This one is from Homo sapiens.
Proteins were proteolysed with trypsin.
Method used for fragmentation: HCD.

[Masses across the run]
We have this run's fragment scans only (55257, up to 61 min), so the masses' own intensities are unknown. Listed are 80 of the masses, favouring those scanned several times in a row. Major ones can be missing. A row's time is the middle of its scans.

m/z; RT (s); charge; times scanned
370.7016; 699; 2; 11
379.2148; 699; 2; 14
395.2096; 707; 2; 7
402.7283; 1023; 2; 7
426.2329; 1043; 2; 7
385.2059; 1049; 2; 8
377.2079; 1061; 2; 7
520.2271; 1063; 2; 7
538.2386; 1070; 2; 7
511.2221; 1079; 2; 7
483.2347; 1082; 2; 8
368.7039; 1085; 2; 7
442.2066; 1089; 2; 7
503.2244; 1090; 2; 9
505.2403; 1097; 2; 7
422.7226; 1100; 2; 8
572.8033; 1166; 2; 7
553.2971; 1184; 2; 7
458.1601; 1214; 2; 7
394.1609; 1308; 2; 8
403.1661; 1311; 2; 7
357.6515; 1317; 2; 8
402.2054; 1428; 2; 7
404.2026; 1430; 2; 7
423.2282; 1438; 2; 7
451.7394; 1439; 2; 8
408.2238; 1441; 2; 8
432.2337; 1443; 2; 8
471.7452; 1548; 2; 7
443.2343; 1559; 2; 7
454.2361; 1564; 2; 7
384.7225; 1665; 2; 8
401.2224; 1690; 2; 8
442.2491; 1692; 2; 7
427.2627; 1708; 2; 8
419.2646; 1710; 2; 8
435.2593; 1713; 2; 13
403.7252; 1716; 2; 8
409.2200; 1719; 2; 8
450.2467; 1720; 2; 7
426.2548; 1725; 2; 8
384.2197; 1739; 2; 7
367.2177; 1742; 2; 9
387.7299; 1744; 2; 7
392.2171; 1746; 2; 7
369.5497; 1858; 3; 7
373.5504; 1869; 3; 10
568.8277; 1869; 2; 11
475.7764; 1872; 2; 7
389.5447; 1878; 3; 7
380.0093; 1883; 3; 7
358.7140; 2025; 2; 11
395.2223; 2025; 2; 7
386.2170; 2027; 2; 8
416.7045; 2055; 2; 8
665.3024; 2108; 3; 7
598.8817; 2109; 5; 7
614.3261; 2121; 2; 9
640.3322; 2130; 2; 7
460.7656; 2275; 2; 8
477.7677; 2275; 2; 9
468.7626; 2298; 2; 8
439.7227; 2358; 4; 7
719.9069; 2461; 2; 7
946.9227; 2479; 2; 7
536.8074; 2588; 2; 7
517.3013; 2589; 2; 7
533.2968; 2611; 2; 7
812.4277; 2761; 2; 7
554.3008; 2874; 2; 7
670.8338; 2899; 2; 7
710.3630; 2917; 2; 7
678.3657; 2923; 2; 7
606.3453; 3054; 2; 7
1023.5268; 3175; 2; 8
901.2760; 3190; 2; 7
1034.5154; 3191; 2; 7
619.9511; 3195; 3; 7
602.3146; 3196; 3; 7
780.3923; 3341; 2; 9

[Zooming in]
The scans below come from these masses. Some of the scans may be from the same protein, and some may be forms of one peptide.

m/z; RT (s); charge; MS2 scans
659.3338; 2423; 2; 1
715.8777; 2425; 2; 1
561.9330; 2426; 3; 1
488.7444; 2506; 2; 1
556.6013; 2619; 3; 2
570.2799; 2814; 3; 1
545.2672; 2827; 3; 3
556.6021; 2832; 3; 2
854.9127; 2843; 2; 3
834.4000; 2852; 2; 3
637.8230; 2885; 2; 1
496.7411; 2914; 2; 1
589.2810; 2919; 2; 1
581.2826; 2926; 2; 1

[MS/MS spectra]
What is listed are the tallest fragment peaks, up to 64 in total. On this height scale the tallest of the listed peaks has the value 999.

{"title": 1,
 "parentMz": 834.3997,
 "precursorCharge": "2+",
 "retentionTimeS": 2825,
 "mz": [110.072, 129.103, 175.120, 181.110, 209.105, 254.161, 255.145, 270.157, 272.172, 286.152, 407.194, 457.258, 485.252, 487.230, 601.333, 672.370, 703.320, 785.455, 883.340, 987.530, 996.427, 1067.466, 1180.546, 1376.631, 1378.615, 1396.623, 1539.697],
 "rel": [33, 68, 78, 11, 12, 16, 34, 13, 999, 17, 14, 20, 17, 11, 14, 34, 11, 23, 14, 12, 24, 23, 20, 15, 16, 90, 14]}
Peptide candidates:
- KYDNC[+57.0215]W[+15.9949]LALTDPR (confidence 90%)
Protein: Phosphoenolpyruvate carboxykinase, cytosolic [GTP] (PCK1, P35558)
Ions assigned:
- y1, 175.120
- y2-H2O, 254.161
- y2-NH3, 255.145
- y2, 272.172
- b3, 407.194
- y5, 601.333
- y6, 672.370
- y7, 785.455
- b6, 883.340
- y8, 987.530
- b7, 996.427
- b8, 1067.466
- b9, 1180.546
- y11, 1376.631
- b11-H2O, 1378.615
- b11, 1396.623
- y12, 1539.697

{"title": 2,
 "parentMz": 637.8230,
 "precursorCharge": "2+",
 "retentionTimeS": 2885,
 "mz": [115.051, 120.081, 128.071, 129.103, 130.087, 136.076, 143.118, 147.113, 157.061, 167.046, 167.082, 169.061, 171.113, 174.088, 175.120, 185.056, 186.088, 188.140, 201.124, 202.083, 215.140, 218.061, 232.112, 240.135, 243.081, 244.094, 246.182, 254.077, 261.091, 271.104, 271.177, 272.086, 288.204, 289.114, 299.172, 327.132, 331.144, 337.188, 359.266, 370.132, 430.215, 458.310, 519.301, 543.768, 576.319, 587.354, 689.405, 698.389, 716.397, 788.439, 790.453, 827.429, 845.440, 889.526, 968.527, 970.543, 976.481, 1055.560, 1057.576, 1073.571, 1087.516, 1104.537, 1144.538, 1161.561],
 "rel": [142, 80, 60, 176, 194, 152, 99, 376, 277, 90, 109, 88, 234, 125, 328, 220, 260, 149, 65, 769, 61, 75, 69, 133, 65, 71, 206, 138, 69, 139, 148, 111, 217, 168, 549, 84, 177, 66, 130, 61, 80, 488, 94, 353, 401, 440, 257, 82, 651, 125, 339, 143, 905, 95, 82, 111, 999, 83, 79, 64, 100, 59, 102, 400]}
Peptide candidates:
- LGQMEEEGILR (confidence 90%)
Protein: Phosphoenolpyruvate carboxykinase, cytosolic [GTP] (PCK1, P35558)
Ions assigned:
- a2, 143.118
- b2, 171.113
- y1, 175.120
- int GQ, 186.088
- int ME-H2O, 243.081
- int ME, 261.091
- a3, 271.177
- y2, 288.204
- b3, 299.172
- b4, 430.215
- y4, 458.310
- y9-H2O^2+, 543.768
- y5, 587.354
- y6-H2O, 698.389
- y6, 716.397
- y7-H2O, 827.429
- y7, 845.440
- y8, 976.481
- y9-NH3, 1087.516
- y9, 1104.537
- y10-NH3, 1144.538
- y10, 1161.561

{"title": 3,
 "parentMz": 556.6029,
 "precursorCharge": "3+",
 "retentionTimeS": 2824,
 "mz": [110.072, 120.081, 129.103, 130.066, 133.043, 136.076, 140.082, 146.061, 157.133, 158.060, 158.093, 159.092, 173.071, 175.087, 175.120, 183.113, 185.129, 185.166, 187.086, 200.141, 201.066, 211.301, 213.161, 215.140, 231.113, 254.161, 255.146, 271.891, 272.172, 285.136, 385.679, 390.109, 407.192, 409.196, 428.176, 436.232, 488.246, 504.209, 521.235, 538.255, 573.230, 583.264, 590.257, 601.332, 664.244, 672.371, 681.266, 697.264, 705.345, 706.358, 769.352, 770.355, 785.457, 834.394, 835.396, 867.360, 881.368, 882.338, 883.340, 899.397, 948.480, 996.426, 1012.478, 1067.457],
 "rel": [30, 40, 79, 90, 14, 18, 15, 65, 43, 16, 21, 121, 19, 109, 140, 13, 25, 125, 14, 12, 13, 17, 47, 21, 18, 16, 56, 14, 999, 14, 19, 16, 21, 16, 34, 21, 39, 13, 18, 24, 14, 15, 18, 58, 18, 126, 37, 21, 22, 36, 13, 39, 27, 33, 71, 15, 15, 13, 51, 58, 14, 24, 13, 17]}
Same neutral mass as scan 1, at another charge and at about the same time. Recurring here: scan 1's b6, b7, b8, y1, y2, y5, y6 and y7.
Peptide candidates:
- KYDNC[+57.0215]W[+15.9949]LALTDPR (confidence 90%)
Protein: Phosphoenolpyruvate carboxykinase, cytosolic [GTP] (PCK1, P35558)
Ions assigned:
- imm. C(cam), 133.043
- imm. Y, 136.076
- int LA-CO, 157.133
- y1-NH3, 158.093
- imm. W, 159.092
- y1, 175.120
- int LA, 185.129
- int LT, 215.140
- y2-H2O, 254.161
- y2-NH3, 255.146
- y2, 272.172
- int DNC[+57.0215], 390.109
- b3, 407.192
- y4, 488.246
- b4-NH3, 504.209
- b4, 521.235
- y5, 601.332
- b5-NH3, 664.244
- y6, 672.371
- b5, 681.266
- y12^2+, 770.355
- y7, 785.457
- precursor^2+, 834.394
- b6, 883.340
- b7, 996.426
- b8, 1067.457

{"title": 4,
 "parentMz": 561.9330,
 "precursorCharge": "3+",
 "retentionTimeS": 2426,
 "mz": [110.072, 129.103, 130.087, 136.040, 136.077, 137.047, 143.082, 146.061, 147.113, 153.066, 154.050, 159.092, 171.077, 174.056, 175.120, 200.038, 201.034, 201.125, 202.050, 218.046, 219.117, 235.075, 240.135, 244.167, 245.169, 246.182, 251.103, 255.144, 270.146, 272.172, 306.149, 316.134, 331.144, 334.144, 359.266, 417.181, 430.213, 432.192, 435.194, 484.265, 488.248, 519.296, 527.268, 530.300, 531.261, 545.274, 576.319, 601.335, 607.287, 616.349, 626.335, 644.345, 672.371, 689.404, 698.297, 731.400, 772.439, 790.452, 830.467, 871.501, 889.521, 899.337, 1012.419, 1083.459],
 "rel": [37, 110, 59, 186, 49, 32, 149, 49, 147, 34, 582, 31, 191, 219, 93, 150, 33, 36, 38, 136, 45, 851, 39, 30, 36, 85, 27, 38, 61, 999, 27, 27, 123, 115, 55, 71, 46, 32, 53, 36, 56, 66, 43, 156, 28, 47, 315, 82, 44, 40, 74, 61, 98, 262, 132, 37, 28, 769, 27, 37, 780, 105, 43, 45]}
Compared with scan 3, the neutral mass is about 15.99 Da heavier. Shared peaks include that scan's y1, y2, y4, y5 and y6. Shifted by that mass: scan 3's b6 to 899.337, b7 to 1012.419, b8 to 1083.459.
Peptide candidates:
- KYDNC[+57.0215]W[+31.9898]LALTDPR (confidence 80%)
- anything else (confidence 20%)
Protein: Phosphoenolpyruvate carboxykinase, cytosolic [GTP] (PCK1, P35558), if the peptide is right
Ions assigned:
- imm. Y, 136.077
- imm. W, 159.092
- y1, 175.120
- y2-NH3, 255.144
- y2, 272.172
- y4, 488.248
- y5, 601.335
- y6, 672.371
- b11-NH3^2+, 698.297
- b6, 899.337
- b7, 1012.419
- b8, 1083.459

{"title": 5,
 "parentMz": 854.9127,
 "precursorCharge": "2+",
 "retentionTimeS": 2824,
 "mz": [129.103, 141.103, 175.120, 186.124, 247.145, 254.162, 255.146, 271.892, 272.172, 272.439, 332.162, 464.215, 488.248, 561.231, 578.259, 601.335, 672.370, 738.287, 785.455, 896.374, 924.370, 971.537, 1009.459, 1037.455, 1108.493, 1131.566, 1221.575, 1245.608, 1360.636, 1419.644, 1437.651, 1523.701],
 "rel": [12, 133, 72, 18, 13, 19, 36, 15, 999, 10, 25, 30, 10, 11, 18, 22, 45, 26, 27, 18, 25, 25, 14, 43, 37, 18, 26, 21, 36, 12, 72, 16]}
Against scan 3, this peptide measures about 41.02 Da heavier. The peaks in common include scan 3's y1, y2, y4, y5, y6 and y7. Moved by the same mass: that scan's b6 to 924.370, b7 to 1037.455, b8 to 1108.493.
Peptide candidates:
- K[+57.0215]YDNC[+57.0215]WLALTDPR (confidence 65%)
- [+57.0215]-KYDNC[+57.0215]WLALTDPR (confidence 20%)
The peaks do not settle the modification site.
Protein: Phosphoenolpyruvate carboxykinase, cytosolic [GTP] (PCK1, P35558)
Ions assigned, taking the likeliest candidate:
- y1, 175.120
- y2-H2O, 254.162
- y2-NH3, 255.146
- y2, 272.172
- b2-NH3, 332.162
- b3, 464.215
- y4, 488.248
- b4-NH3, 561.231
- b4, 578.259
- y5, 601.335
- y6, 672.370
- b5, 738.287
- y7, 785.455
- a6, 896.374
- b6, 924.370
- y8, 971.537
- a7, 1009.459
- b7, 1037.455
- b8, 1108.493
- y9, 1131.566
- b9, 1221.575
- y10, 1245.608
- y11, 1360.636
- b11-H2O, 1419.644
- b11, 1437.651
- y12, 1523.701

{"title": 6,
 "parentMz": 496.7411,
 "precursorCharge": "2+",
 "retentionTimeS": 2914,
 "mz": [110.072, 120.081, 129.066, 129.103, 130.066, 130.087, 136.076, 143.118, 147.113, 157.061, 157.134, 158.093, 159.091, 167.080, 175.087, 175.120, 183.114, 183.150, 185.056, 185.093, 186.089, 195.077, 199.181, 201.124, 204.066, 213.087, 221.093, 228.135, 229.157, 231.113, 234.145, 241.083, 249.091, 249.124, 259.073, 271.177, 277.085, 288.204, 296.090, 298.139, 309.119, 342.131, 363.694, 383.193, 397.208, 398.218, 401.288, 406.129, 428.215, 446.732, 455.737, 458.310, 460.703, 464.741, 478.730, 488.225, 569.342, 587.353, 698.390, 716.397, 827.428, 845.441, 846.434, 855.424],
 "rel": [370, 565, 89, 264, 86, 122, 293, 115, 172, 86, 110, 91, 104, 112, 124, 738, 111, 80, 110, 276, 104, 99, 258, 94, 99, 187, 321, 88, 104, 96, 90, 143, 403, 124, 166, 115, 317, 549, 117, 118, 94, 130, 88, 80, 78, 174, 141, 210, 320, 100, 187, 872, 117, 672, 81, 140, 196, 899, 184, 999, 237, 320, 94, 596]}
Against scan 2, this peptide measures about 282.16 Da lighter. Shared peaks include scan 2's y1, y2, y4, y5, y6 and y7.
Peptide candidates:
- M[+15.9949]EEEGILR (confidence 99%)
Protein: Phosphoenolpyruvate carboxykinase, cytosolic [GTP] (PCK1, P35558)
Ions assigned:
- y1-NH3, 158.093
- y1, 175.120
- b2-CH4SO, 213.087
- a2, 249.091
- b2-H2O, 259.073
- y2-NH3, 271.177
- b2, 277.085
- y2, 288.204
- b3-CH4SO, 342.131
- y3, 401.288
- b3, 406.129
- y4, 458.310
- precursor-CH4SO^2+, 464.741
- precursor-NH3^2+, 488.225
- y5-H2O, 569.342
- y5, 587.353
- y6-H2O, 698.390
- y6, 716.397
- y7-H2O, 827.428
- y7, 845.441

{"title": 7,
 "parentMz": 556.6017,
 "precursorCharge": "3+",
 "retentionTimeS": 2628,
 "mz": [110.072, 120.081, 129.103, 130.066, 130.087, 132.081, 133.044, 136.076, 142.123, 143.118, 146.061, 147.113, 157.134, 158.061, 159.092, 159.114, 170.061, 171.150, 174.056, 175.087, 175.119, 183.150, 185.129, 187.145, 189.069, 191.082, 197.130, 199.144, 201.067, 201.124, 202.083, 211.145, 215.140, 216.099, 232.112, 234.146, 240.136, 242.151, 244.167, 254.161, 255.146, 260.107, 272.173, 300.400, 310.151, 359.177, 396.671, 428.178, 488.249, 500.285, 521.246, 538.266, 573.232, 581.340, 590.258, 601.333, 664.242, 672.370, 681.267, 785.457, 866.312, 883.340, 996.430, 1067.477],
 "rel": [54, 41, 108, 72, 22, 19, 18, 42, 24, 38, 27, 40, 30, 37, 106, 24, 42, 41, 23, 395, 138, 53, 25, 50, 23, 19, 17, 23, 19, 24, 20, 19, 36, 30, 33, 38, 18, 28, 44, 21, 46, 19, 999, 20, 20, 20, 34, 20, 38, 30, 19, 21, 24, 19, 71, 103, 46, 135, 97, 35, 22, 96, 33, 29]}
Same neutral mass as scan 1, in a different charge state, but 3 min earlier. Shared peaks include that scan's b6, b7, b8, y1, y2, y5, y6 and y7.
Peptide candidates:
- KYDNC[+57.0215]W[+15.9949]LALTDPR (confidence 90%)
Protein: Phosphoenolpyruvate carboxykinase, cytosolic [GTP] (PCK1, P35558)
Ions assigned:
- imm. C(cam), 133.044
- imm. Y, 136.076
- int LA-CO, 157.134
- imm. W, 159.092
- y1, 175.119
- int LA, 185.129
- int LT-CO, 187.145
- int LT-H2O, 197.130
- int LT, 215.140
- y2-H2O, 254.161
- y2-NH3, 255.146
- y2, 272.173
- y4, 488.249
- y5, 601.333
- b5-NH3, 664.242
- y6, 672.370
- b5, 681.267
- y7, 785.457
- b6-NH3, 866.312
- b6, 883.340
- b7, 996.430
- b8, 1067.477

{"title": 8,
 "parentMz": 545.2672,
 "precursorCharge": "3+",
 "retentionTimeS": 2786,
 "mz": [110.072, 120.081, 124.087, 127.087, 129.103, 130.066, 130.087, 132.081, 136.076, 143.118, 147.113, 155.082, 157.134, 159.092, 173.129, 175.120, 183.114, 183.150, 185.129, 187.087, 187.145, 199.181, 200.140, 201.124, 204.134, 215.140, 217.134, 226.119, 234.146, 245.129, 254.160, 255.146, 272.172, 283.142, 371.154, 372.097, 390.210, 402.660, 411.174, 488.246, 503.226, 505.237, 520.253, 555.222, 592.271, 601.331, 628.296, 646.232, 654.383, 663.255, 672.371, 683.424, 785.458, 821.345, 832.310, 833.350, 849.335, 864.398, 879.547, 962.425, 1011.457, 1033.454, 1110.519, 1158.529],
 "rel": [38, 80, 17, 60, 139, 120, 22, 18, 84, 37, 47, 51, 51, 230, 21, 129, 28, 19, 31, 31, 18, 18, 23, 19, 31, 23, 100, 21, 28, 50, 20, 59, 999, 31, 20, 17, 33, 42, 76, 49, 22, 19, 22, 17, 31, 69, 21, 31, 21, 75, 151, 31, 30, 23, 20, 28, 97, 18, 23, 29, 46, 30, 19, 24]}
Against scan 7, this peptide measures about 34.00 Da lighter. The peaks in common include that scan's y1, y2, y4, y5, y6 and y7. Shifted by that mass: scan 7's b6 to 849.335, b7 to 962.425, b8 to 1033.454.
Peptide candidates:
- KYD[-18.0106]NC[+57.0215]WLALTDPR (confidence 85%)
- anything else (confidence 15%)
Protein: Phosphoenolpyruvate carboxykinase, cytosolic [GTP] (PCK1, P35558)
Ions assigned:
- imm. Y, 136.076
- int LA-CO, 157.134
- imm. W, 159.092
- y1, 175.120
- int LA, 185.129
- int LT-CO, 187.145
- int LT, 215.140
- y2-H2O, 254.160
- y2-NH3, 255.146
- y2, 272.172
- int D[-18.0106]NC[+57.0215], 372.097
- y4, 488.246
- b4, 503.226
- y5, 601.331
- b5-NH3, 646.232
- b5, 663.255
- y6, 672.371
- y7, 785.458
- a6, 821.345
- b6-NH3, 832.310
- b6, 849.335
- b7, 962.425
- b8, 1033.454

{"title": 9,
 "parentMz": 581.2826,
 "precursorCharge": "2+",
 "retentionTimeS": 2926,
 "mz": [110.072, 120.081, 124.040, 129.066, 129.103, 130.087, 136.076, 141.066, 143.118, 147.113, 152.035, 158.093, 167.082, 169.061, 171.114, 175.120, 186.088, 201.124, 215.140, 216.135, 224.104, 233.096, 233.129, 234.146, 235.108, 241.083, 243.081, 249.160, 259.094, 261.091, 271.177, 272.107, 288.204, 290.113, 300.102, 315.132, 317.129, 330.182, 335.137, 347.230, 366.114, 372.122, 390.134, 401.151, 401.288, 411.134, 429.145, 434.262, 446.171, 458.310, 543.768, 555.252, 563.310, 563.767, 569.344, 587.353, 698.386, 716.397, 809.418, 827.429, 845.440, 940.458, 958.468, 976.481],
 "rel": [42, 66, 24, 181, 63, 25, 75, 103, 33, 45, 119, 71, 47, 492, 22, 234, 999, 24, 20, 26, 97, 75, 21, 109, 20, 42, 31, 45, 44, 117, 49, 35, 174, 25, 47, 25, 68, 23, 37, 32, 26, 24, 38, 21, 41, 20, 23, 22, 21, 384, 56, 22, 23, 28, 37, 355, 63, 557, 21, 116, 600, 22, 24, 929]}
Compared with scan 2, this peptide measures about 113.08 Da lighter. Shared peaks include that scan's y1, y2, y4, y5, y6, y7 and y8. Shifted by that mass: scan 2's b3 to 186.088 (b2 here), b4 to 317.129 (b3 here).
Peptide candidates:
- GQMEEEGILR (confidence 99%)
Protein: Phosphoenolpyruvate carboxykinase, cytosolic [GTP] (PCK1, P35558)
Ions assigned:
- int GI-CO, 143.118
- a2, 158.093
- b2-NH3, 169.061
- int GI, 171.114
- y1, 175.120
- b2, 186.088
- int ME-CO, 233.096
- int EE-H2O, 241.083
- int ME-H2O, 243.081
- int EE, 259.094
- int ME, 261.091
- y2-NH3, 271.177
- y2, 288.204
- b3-NH3, 300.102
- b3, 317.129
- int MEE-H2O, 372.122
- int MEE, 390.134
- y3, 401.288
- b4-NH3, 429.145
- b4, 446.171
- y4, 458.310
- y9-H2O^2+, 543.768
- y5-H2O, 569.344
- y5, 587.353
- y6-H2O, 698.386
- y6, 716.397
- y7-H2O, 827.429
- y7, 845.440
- y8-H2O, 958.468
- y8, 976.481

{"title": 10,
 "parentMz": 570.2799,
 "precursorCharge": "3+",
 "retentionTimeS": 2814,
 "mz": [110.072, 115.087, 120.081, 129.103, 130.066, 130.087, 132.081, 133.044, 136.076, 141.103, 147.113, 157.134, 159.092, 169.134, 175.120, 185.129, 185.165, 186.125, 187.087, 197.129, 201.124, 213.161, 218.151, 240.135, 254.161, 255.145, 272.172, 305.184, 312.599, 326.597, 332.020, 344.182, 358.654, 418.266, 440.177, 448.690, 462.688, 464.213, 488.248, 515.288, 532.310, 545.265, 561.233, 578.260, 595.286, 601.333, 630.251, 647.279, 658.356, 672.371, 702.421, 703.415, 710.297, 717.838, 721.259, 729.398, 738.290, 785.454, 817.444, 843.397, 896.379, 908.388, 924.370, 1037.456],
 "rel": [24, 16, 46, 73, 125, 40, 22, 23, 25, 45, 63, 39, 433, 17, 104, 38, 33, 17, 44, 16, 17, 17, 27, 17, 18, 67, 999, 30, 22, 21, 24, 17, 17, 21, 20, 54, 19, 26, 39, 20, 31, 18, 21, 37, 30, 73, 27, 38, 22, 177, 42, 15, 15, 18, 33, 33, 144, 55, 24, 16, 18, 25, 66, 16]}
Against scan 3, this peptide measures about 41.03 Da heavier. The peaks in common include that scan's y1, y2, y4, y5, y6 and y7. Moved by the same mass: scan 3's b6 to 924.370, b7 to 1037.456.
Peptide candidates:
- K[+57.0215]YDNC[+57.0215]WLALTDPR (confidence 55%)
- [+57.0215]-KYDNC[+57.0215]WLALTDPR (confidence 20%)
- KYD[+57.0215]NC[+57.0215]WLALTDPR (confidence 10%)
- anything else (confidence 15%)
The peaks do not settle the modification site.
Protein: Phosphoenolpyruvate carboxykinase, cytosolic [GTP] (PCK1, P35558)
Ions assigned, taking the likeliest candidate:
- imm. C(cam), 133.044
- imm. Y, 136.076
- int LA-CO, 157.134
- imm. W, 159.092
- y1, 175.120
- int LA, 185.129
- y2-H2O, 254.161
- y2-NH3, 255.145
- y2, 272.172
- b6^2+, 462.688
- b3, 464.213
- y4, 488.248
- b4-NH3, 561.233
- b4, 578.260
- y5, 601.333
- y6, 672.371
- a5, 710.297
- b5-NH3, 721.259
- b5, 738.290
- y7, 785.454
- a6, 896.379
- b6, 924.370
- b7, 1037.456

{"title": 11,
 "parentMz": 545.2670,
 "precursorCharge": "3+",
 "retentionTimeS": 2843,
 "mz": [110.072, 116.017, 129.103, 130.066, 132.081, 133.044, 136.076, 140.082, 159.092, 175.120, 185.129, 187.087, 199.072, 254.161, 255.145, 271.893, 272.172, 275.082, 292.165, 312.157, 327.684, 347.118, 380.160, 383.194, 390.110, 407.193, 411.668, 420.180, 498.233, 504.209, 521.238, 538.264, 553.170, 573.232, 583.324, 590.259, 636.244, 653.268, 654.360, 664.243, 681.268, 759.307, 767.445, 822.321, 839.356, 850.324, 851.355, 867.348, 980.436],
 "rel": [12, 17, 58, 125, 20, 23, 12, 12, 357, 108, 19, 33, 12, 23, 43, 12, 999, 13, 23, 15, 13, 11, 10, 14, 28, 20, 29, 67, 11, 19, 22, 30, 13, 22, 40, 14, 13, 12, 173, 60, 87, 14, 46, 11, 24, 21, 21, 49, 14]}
Peptide candidates:
- KYDNC[+57.0215]WLALTD[-18.0106]PR (confidence 45%)
- KYDNC[+57.0215]WLALT[-18.0106]DPR (confidence 40%)
The peaks do not settle the modification site.
Protein: Phosphoenolpyruvate carboxykinase, cytosolic [GTP] (PCK1, P35558)
Ions assigned, taking the likeliest candidate:
- imm. C(cam), 133.044
- imm. Y, 136.076
- imm. W, 159.092
- y1, 175.120
- int LA, 185.129
- int TD[-18.0106], 199.072
- y2-H2O, 254.161
- y2-NH3, 255.145
- y2, 272.172
- int NC[+57.0215], 275.082
- b2, 292.165
- int LTD[-18.0106], 312.157
- y6^2+, 327.684
- int C[+57.0215]W, 347.118
- int ALTD[-18.0106], 383.194
- int DNC[+57.0215], 390.110
- b3, 407.193
- b4-NH3, 504.209
- b4, 521.238
- int YDNC[+57.0215], 553.170
- y5, 583.324
- y6, 654.360
- b5-NH3, 664.243
- b5, 681.268
- y7, 767.445
- a6, 839.356
- b6-NH3, 850.324
- b6, 867.348
- b7, 980.436

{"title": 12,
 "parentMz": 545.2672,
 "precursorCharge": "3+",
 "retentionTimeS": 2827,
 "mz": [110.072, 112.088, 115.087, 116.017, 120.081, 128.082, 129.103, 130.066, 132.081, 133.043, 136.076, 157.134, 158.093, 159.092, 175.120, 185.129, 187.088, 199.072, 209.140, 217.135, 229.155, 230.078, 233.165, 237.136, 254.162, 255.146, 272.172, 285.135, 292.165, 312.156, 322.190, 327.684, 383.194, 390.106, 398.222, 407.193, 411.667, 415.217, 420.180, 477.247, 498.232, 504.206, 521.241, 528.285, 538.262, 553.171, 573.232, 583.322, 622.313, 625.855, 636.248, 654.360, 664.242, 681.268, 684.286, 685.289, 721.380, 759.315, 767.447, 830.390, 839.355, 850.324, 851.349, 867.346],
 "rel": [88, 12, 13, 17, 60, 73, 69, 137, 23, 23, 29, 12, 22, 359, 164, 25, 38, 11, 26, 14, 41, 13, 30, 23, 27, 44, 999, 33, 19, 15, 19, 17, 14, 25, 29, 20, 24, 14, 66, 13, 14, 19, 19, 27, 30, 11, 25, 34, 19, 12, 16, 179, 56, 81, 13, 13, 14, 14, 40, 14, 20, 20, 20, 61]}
Peptide candidates:
- KYDNC[+57.0215]WLALTD[-18.0106]PR (confidence 45%)
- KYDNC[+57.0215]WLALT[-18.0106]DPR (confidence 40%)
The peaks do not settle the modification site.
Protein: Phosphoenolpyruvate carboxykinase, cytosolic [GTP] (PCK1, P35558)
Ions assigned, taking the likeliest candidate:
- imm. R-NH3, 112.088
- imm. C(cam), 133.043
- imm. Y, 136.076
- int LA-CO, 157.134
- y1-NH3, 158.093
- imm. W, 159.092
- y1, 175.120
- int LA, 185.129
- int TD[-18.0106], 199.072
- int DN, 230.078
- y2-H2O, 254.162
- y2-NH3, 255.146
- y2, 272.172
- b2, 292.165
- int LTD[-18.0106], 312.156
- y6^2+, 327.684
- int ALTD[-18.0106], 383.194
- int DNC[+57.0215], 390.106
- b3, 407.193
- b4-NH3, 504.206
- b4, 521.241
- int YDNC[+57.0215], 553.171
- y5, 583.322
- y6, 654.360
- b5-NH3, 664.242
- b5, 681.268
- y7, 767.447
- a6, 839.355
- b6-NH3, 850.324
- b6, 867.346

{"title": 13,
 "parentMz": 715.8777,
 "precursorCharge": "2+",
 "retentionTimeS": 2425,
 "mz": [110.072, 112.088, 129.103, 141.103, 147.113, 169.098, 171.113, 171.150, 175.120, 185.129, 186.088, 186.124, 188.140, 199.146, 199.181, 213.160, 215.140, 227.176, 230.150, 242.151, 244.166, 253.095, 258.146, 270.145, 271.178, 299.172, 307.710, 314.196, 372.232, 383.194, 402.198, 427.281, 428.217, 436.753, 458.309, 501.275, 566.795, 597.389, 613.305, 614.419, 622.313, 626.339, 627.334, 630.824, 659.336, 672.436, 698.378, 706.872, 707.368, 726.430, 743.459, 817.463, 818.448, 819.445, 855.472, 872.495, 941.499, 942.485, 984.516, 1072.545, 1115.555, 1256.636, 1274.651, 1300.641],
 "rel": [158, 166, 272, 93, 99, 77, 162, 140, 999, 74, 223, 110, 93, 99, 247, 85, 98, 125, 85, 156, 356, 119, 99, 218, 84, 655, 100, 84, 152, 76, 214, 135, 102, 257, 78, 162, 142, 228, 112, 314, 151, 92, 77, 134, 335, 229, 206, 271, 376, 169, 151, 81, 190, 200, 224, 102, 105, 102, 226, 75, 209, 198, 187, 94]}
Against scan 2, the neutral mass is about 156.11 Da heavier. Shared peaks include that scan's b2, b3 and y1. Shifted by that mass: that scan's y5 to 743.459 (y6 here), y6 to 872.495 (y7 here).
Peptide candidates:
- LGQMEEEGILRR (confidence 99%)
Protein: Phosphoenolpyruvate carboxykinase, cytosolic [GTP] (PCK1, P35558)
Ions assigned:
- imm. R-NH3, 112.088
- b2, 171.113
- y1, 175.120
- int GQ, 186.088
- int IL-CO, 199.181
- int IL, 227.176
- a3, 271.178
- b3, 299.172
- y2-NH3, 314.196
- y6^2+, 372.232
- y3-NH3, 427.281
- y7^2+, 436.753
- y8^2+, 501.275
- y9^2+, 566.795
- y5-NH3, 597.389
- y10-NH3^2+, 622.313
- y10^2+, 630.824
- y11^2+, 659.336
- precursor-H2O^2+, 706.872
- precursor-NH3^2+, 707.368
- y6-NH3, 726.430
- y6, 743.459
- y7-NH3, 855.472
- y7, 872.495
- y8-NH3, 984.516
- y9-NH3, 1115.555
- b11, 1256.636
- y11-NH3, 1300.641

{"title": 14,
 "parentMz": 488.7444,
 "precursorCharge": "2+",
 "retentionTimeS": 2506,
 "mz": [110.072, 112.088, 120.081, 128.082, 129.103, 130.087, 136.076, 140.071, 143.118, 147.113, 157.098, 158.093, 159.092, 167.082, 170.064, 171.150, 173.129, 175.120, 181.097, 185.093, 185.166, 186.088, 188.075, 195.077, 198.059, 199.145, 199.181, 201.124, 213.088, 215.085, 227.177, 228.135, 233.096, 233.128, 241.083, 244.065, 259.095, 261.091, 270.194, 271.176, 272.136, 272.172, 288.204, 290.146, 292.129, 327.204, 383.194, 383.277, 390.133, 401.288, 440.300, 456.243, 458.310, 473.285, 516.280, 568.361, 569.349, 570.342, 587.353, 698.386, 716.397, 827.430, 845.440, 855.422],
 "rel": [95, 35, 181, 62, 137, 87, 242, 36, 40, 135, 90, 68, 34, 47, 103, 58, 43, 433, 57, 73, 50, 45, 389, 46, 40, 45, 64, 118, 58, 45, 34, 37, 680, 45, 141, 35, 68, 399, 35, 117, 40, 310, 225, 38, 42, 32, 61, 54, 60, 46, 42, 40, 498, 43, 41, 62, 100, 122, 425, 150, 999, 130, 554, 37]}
Relative to scan 6, the neutral mass is about 15.99 Da lighter. The peaks in common include scan 6's y1, y2, y3, y4, y5, y6 and y7. Shifted by that mass: scan 6's b2 to 261.091, b3 to 390.133.
Peptide candidates:
- MEEEGILR (confidence 99%)
Protein: Phosphoenolpyruvate carboxykinase, cytosolic [GTP] (PCK1, P35558)
Ions assigned:
- imm. R-NH3, 112.088
- y1-NH3, 158.093
- y1, 175.120
- int IL-CO, 199.181
- int IL, 227.177
- a2, 233.096
- int EE-H2O, 241.083
- int EE, 259.095
- b2, 261.091
- y2-H2O, 270.194
- y2-NH3, 271.176
- y2, 288.204
- y3-H2O, 383.277
- b3, 390.133
- y3, 401.288
- y4-H2O, 440.300
- y4, 458.310
- y5, 587.353
- y6-H2O, 698.386
- y6, 716.397
- y7-H2O, 827.430
- y7, 845.440

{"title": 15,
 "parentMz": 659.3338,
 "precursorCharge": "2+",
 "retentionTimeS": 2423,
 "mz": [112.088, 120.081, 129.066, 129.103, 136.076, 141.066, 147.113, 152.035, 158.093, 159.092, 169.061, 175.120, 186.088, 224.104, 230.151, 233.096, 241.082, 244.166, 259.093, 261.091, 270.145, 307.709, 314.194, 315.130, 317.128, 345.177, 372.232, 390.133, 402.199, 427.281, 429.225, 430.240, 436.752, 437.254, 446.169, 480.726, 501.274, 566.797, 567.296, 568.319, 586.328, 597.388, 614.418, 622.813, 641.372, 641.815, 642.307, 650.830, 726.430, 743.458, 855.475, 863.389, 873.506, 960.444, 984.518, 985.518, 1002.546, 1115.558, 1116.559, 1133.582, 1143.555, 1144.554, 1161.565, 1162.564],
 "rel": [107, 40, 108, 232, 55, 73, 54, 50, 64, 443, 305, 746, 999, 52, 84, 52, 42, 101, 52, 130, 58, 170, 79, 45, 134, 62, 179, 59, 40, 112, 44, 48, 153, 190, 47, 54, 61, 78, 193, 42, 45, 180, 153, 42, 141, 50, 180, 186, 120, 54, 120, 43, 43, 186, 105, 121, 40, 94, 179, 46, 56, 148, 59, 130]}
Compared with scan 13, this peptide measures about 113.09 Da lighter. Recurring here: that scan's y1, y6, y6^2+, y7^2+, y8^2+ and y9^2+. Shifted by that mass: scan 13's b3 to 186.088 (b2 here), b11 to 1143.555 (b10 here).
Peptide candidates:
- GQMEEEGILRR (confidence 99%)
Protein: Phosphoenolpyruvate carboxykinase, cytosolic [GTP] (PCK1, P35558)
Ions assigned:
- imm. R-NH3, 112.088
- a2, 158.093
- b2-NH3, 169.061
- y1, 175.120
- b2, 186.088
- int ME-CO, 233.096
- int EE-H2O, 241.082
- int EE, 259.093
- int ME, 261.091
- y5^2+, 307.709
- y2-NH3, 314.194
- b3, 317.128
- y6^2+, 372.232
- int MEE, 390.133
- y3-NH3, 427.281
- y7^2+, 436.752
- b4, 446.169
- y8^2+, 501.274
- y9^2+, 566.797
- y5-NH3, 597.388
- y5, 614.418
- precursor-NH3^2+, 650.830
- y6-NH3, 726.430
- y6, 743.458
- y7-NH3, 855.475
- y8-NH3, 984.518
- y8-NH3 13C, 985.518
- y9-NH3, 1115.558
- b10, 1143.555

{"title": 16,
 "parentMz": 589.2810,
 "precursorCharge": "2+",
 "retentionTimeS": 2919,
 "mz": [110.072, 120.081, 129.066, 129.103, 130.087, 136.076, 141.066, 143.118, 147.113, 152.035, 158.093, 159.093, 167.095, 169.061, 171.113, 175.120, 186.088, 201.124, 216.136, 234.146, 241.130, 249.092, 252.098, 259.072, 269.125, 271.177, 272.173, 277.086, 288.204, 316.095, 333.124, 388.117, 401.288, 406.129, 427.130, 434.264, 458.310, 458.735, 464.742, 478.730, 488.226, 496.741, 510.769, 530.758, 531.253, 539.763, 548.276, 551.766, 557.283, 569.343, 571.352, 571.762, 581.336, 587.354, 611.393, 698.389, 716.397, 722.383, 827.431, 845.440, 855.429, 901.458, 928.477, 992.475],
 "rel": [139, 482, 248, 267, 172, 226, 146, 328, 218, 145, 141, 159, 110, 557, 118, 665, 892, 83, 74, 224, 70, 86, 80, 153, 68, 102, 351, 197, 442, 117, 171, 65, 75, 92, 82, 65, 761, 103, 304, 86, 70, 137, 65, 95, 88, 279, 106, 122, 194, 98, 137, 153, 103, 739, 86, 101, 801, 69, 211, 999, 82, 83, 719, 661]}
Relative to scan 9, the neutral mass is about 16.00 Da heavier. Shared peaks include that scan's b2, y1, y2, y3, y4, y5, y6 and y7. Moved by the same mass: scan 9's b3 to 333.124, y8 to 992.475.
Peptide candidates:
- GQM[+15.9949]EEEGILR (confidence 99%)
Protein: Phosphoenolpyruvate carboxykinase, cytosolic [GTP] (PCK1, P35558)
Ions assigned:
- int GI-CO, 143.118
- a2, 158.093
- b2-NH3, 169.061
- int GI, 171.113
- y1, 175.120
- b2, 186.088
- int M[+15.9949]E-CO, 249.092
- b3-CH4SO, 269.125
- y2-NH3, 271.177
- int M[+15.9949]E, 277.086
- y2, 288.204
- b3-NH3, 316.095
- b3, 333.124
- int M[+15.9949]EE-H2O, 388.117
- y3, 401.288
- int M[+15.9949]EE, 406.129
- y4, 458.310
- y8-CH4SO^2+, 464.742
- y8-NH3^2+, 488.226
- y8^2+, 496.741
- y9-H2O^2+, 551.766
- precursor-CH4SO^2+, 557.283
- y5-H2O, 569.343
- y5, 587.354
- y6-H2O, 698.389
- y6, 716.397
- y7-H2O, 827.431
- y7, 845.440
- y8-CH4SO, 928.477
- y8, 992.475

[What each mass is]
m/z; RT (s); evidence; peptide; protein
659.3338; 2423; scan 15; GQMEEEGILRR; PCK1
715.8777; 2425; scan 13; LGQMEEEGILRR; PCK1
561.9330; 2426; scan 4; KYDNC[+57.0215]W[+31.9898]LALTDPR (uncertain); PCK1, if the peptide is right
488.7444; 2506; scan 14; MEEEGILR; PCK1
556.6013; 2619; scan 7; KYDNC[+57.0215]W[+15.9949]LALTDPR; PCK1
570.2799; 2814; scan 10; K[+57.0215]YDNC[+57.0215]WLALTDPR (site uncertain); PCK1
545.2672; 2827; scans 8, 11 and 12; KYD[-18.0106]NC[+57.0215]WLALTDPR; PCK1
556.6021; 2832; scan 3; KYDNC[+57.0215]W[+15.9949]LALTDPR; PCK1
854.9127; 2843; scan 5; K[+57.0215]YDNC[+57.0215]WLALTDPR (site uncertain); PCK1
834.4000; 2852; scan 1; KYDNC[+57.0215]W[+15.9949]LALTDPR; PCK1
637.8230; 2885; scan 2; LGQMEEEGILR; PCK1
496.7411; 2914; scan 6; M[+15.9949]EEEGILR; PCK1
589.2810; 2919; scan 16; GQM[+15.9949]EEEGILR; PCK1
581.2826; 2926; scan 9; GQMEEEGILR; PCK1

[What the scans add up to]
- Scans 1, 2, 3, 5, 6, 7, 8, 9, 10, 11, 12, 13, 14, 15 and 16: 6 peptides of Phosphoenolpyruvate carboxykinase, cytosolic [GTP] (PCK1, P35558). These scans cover residues 57-68 and 71-83 of its 622 residues. Scan 4 may belong here too.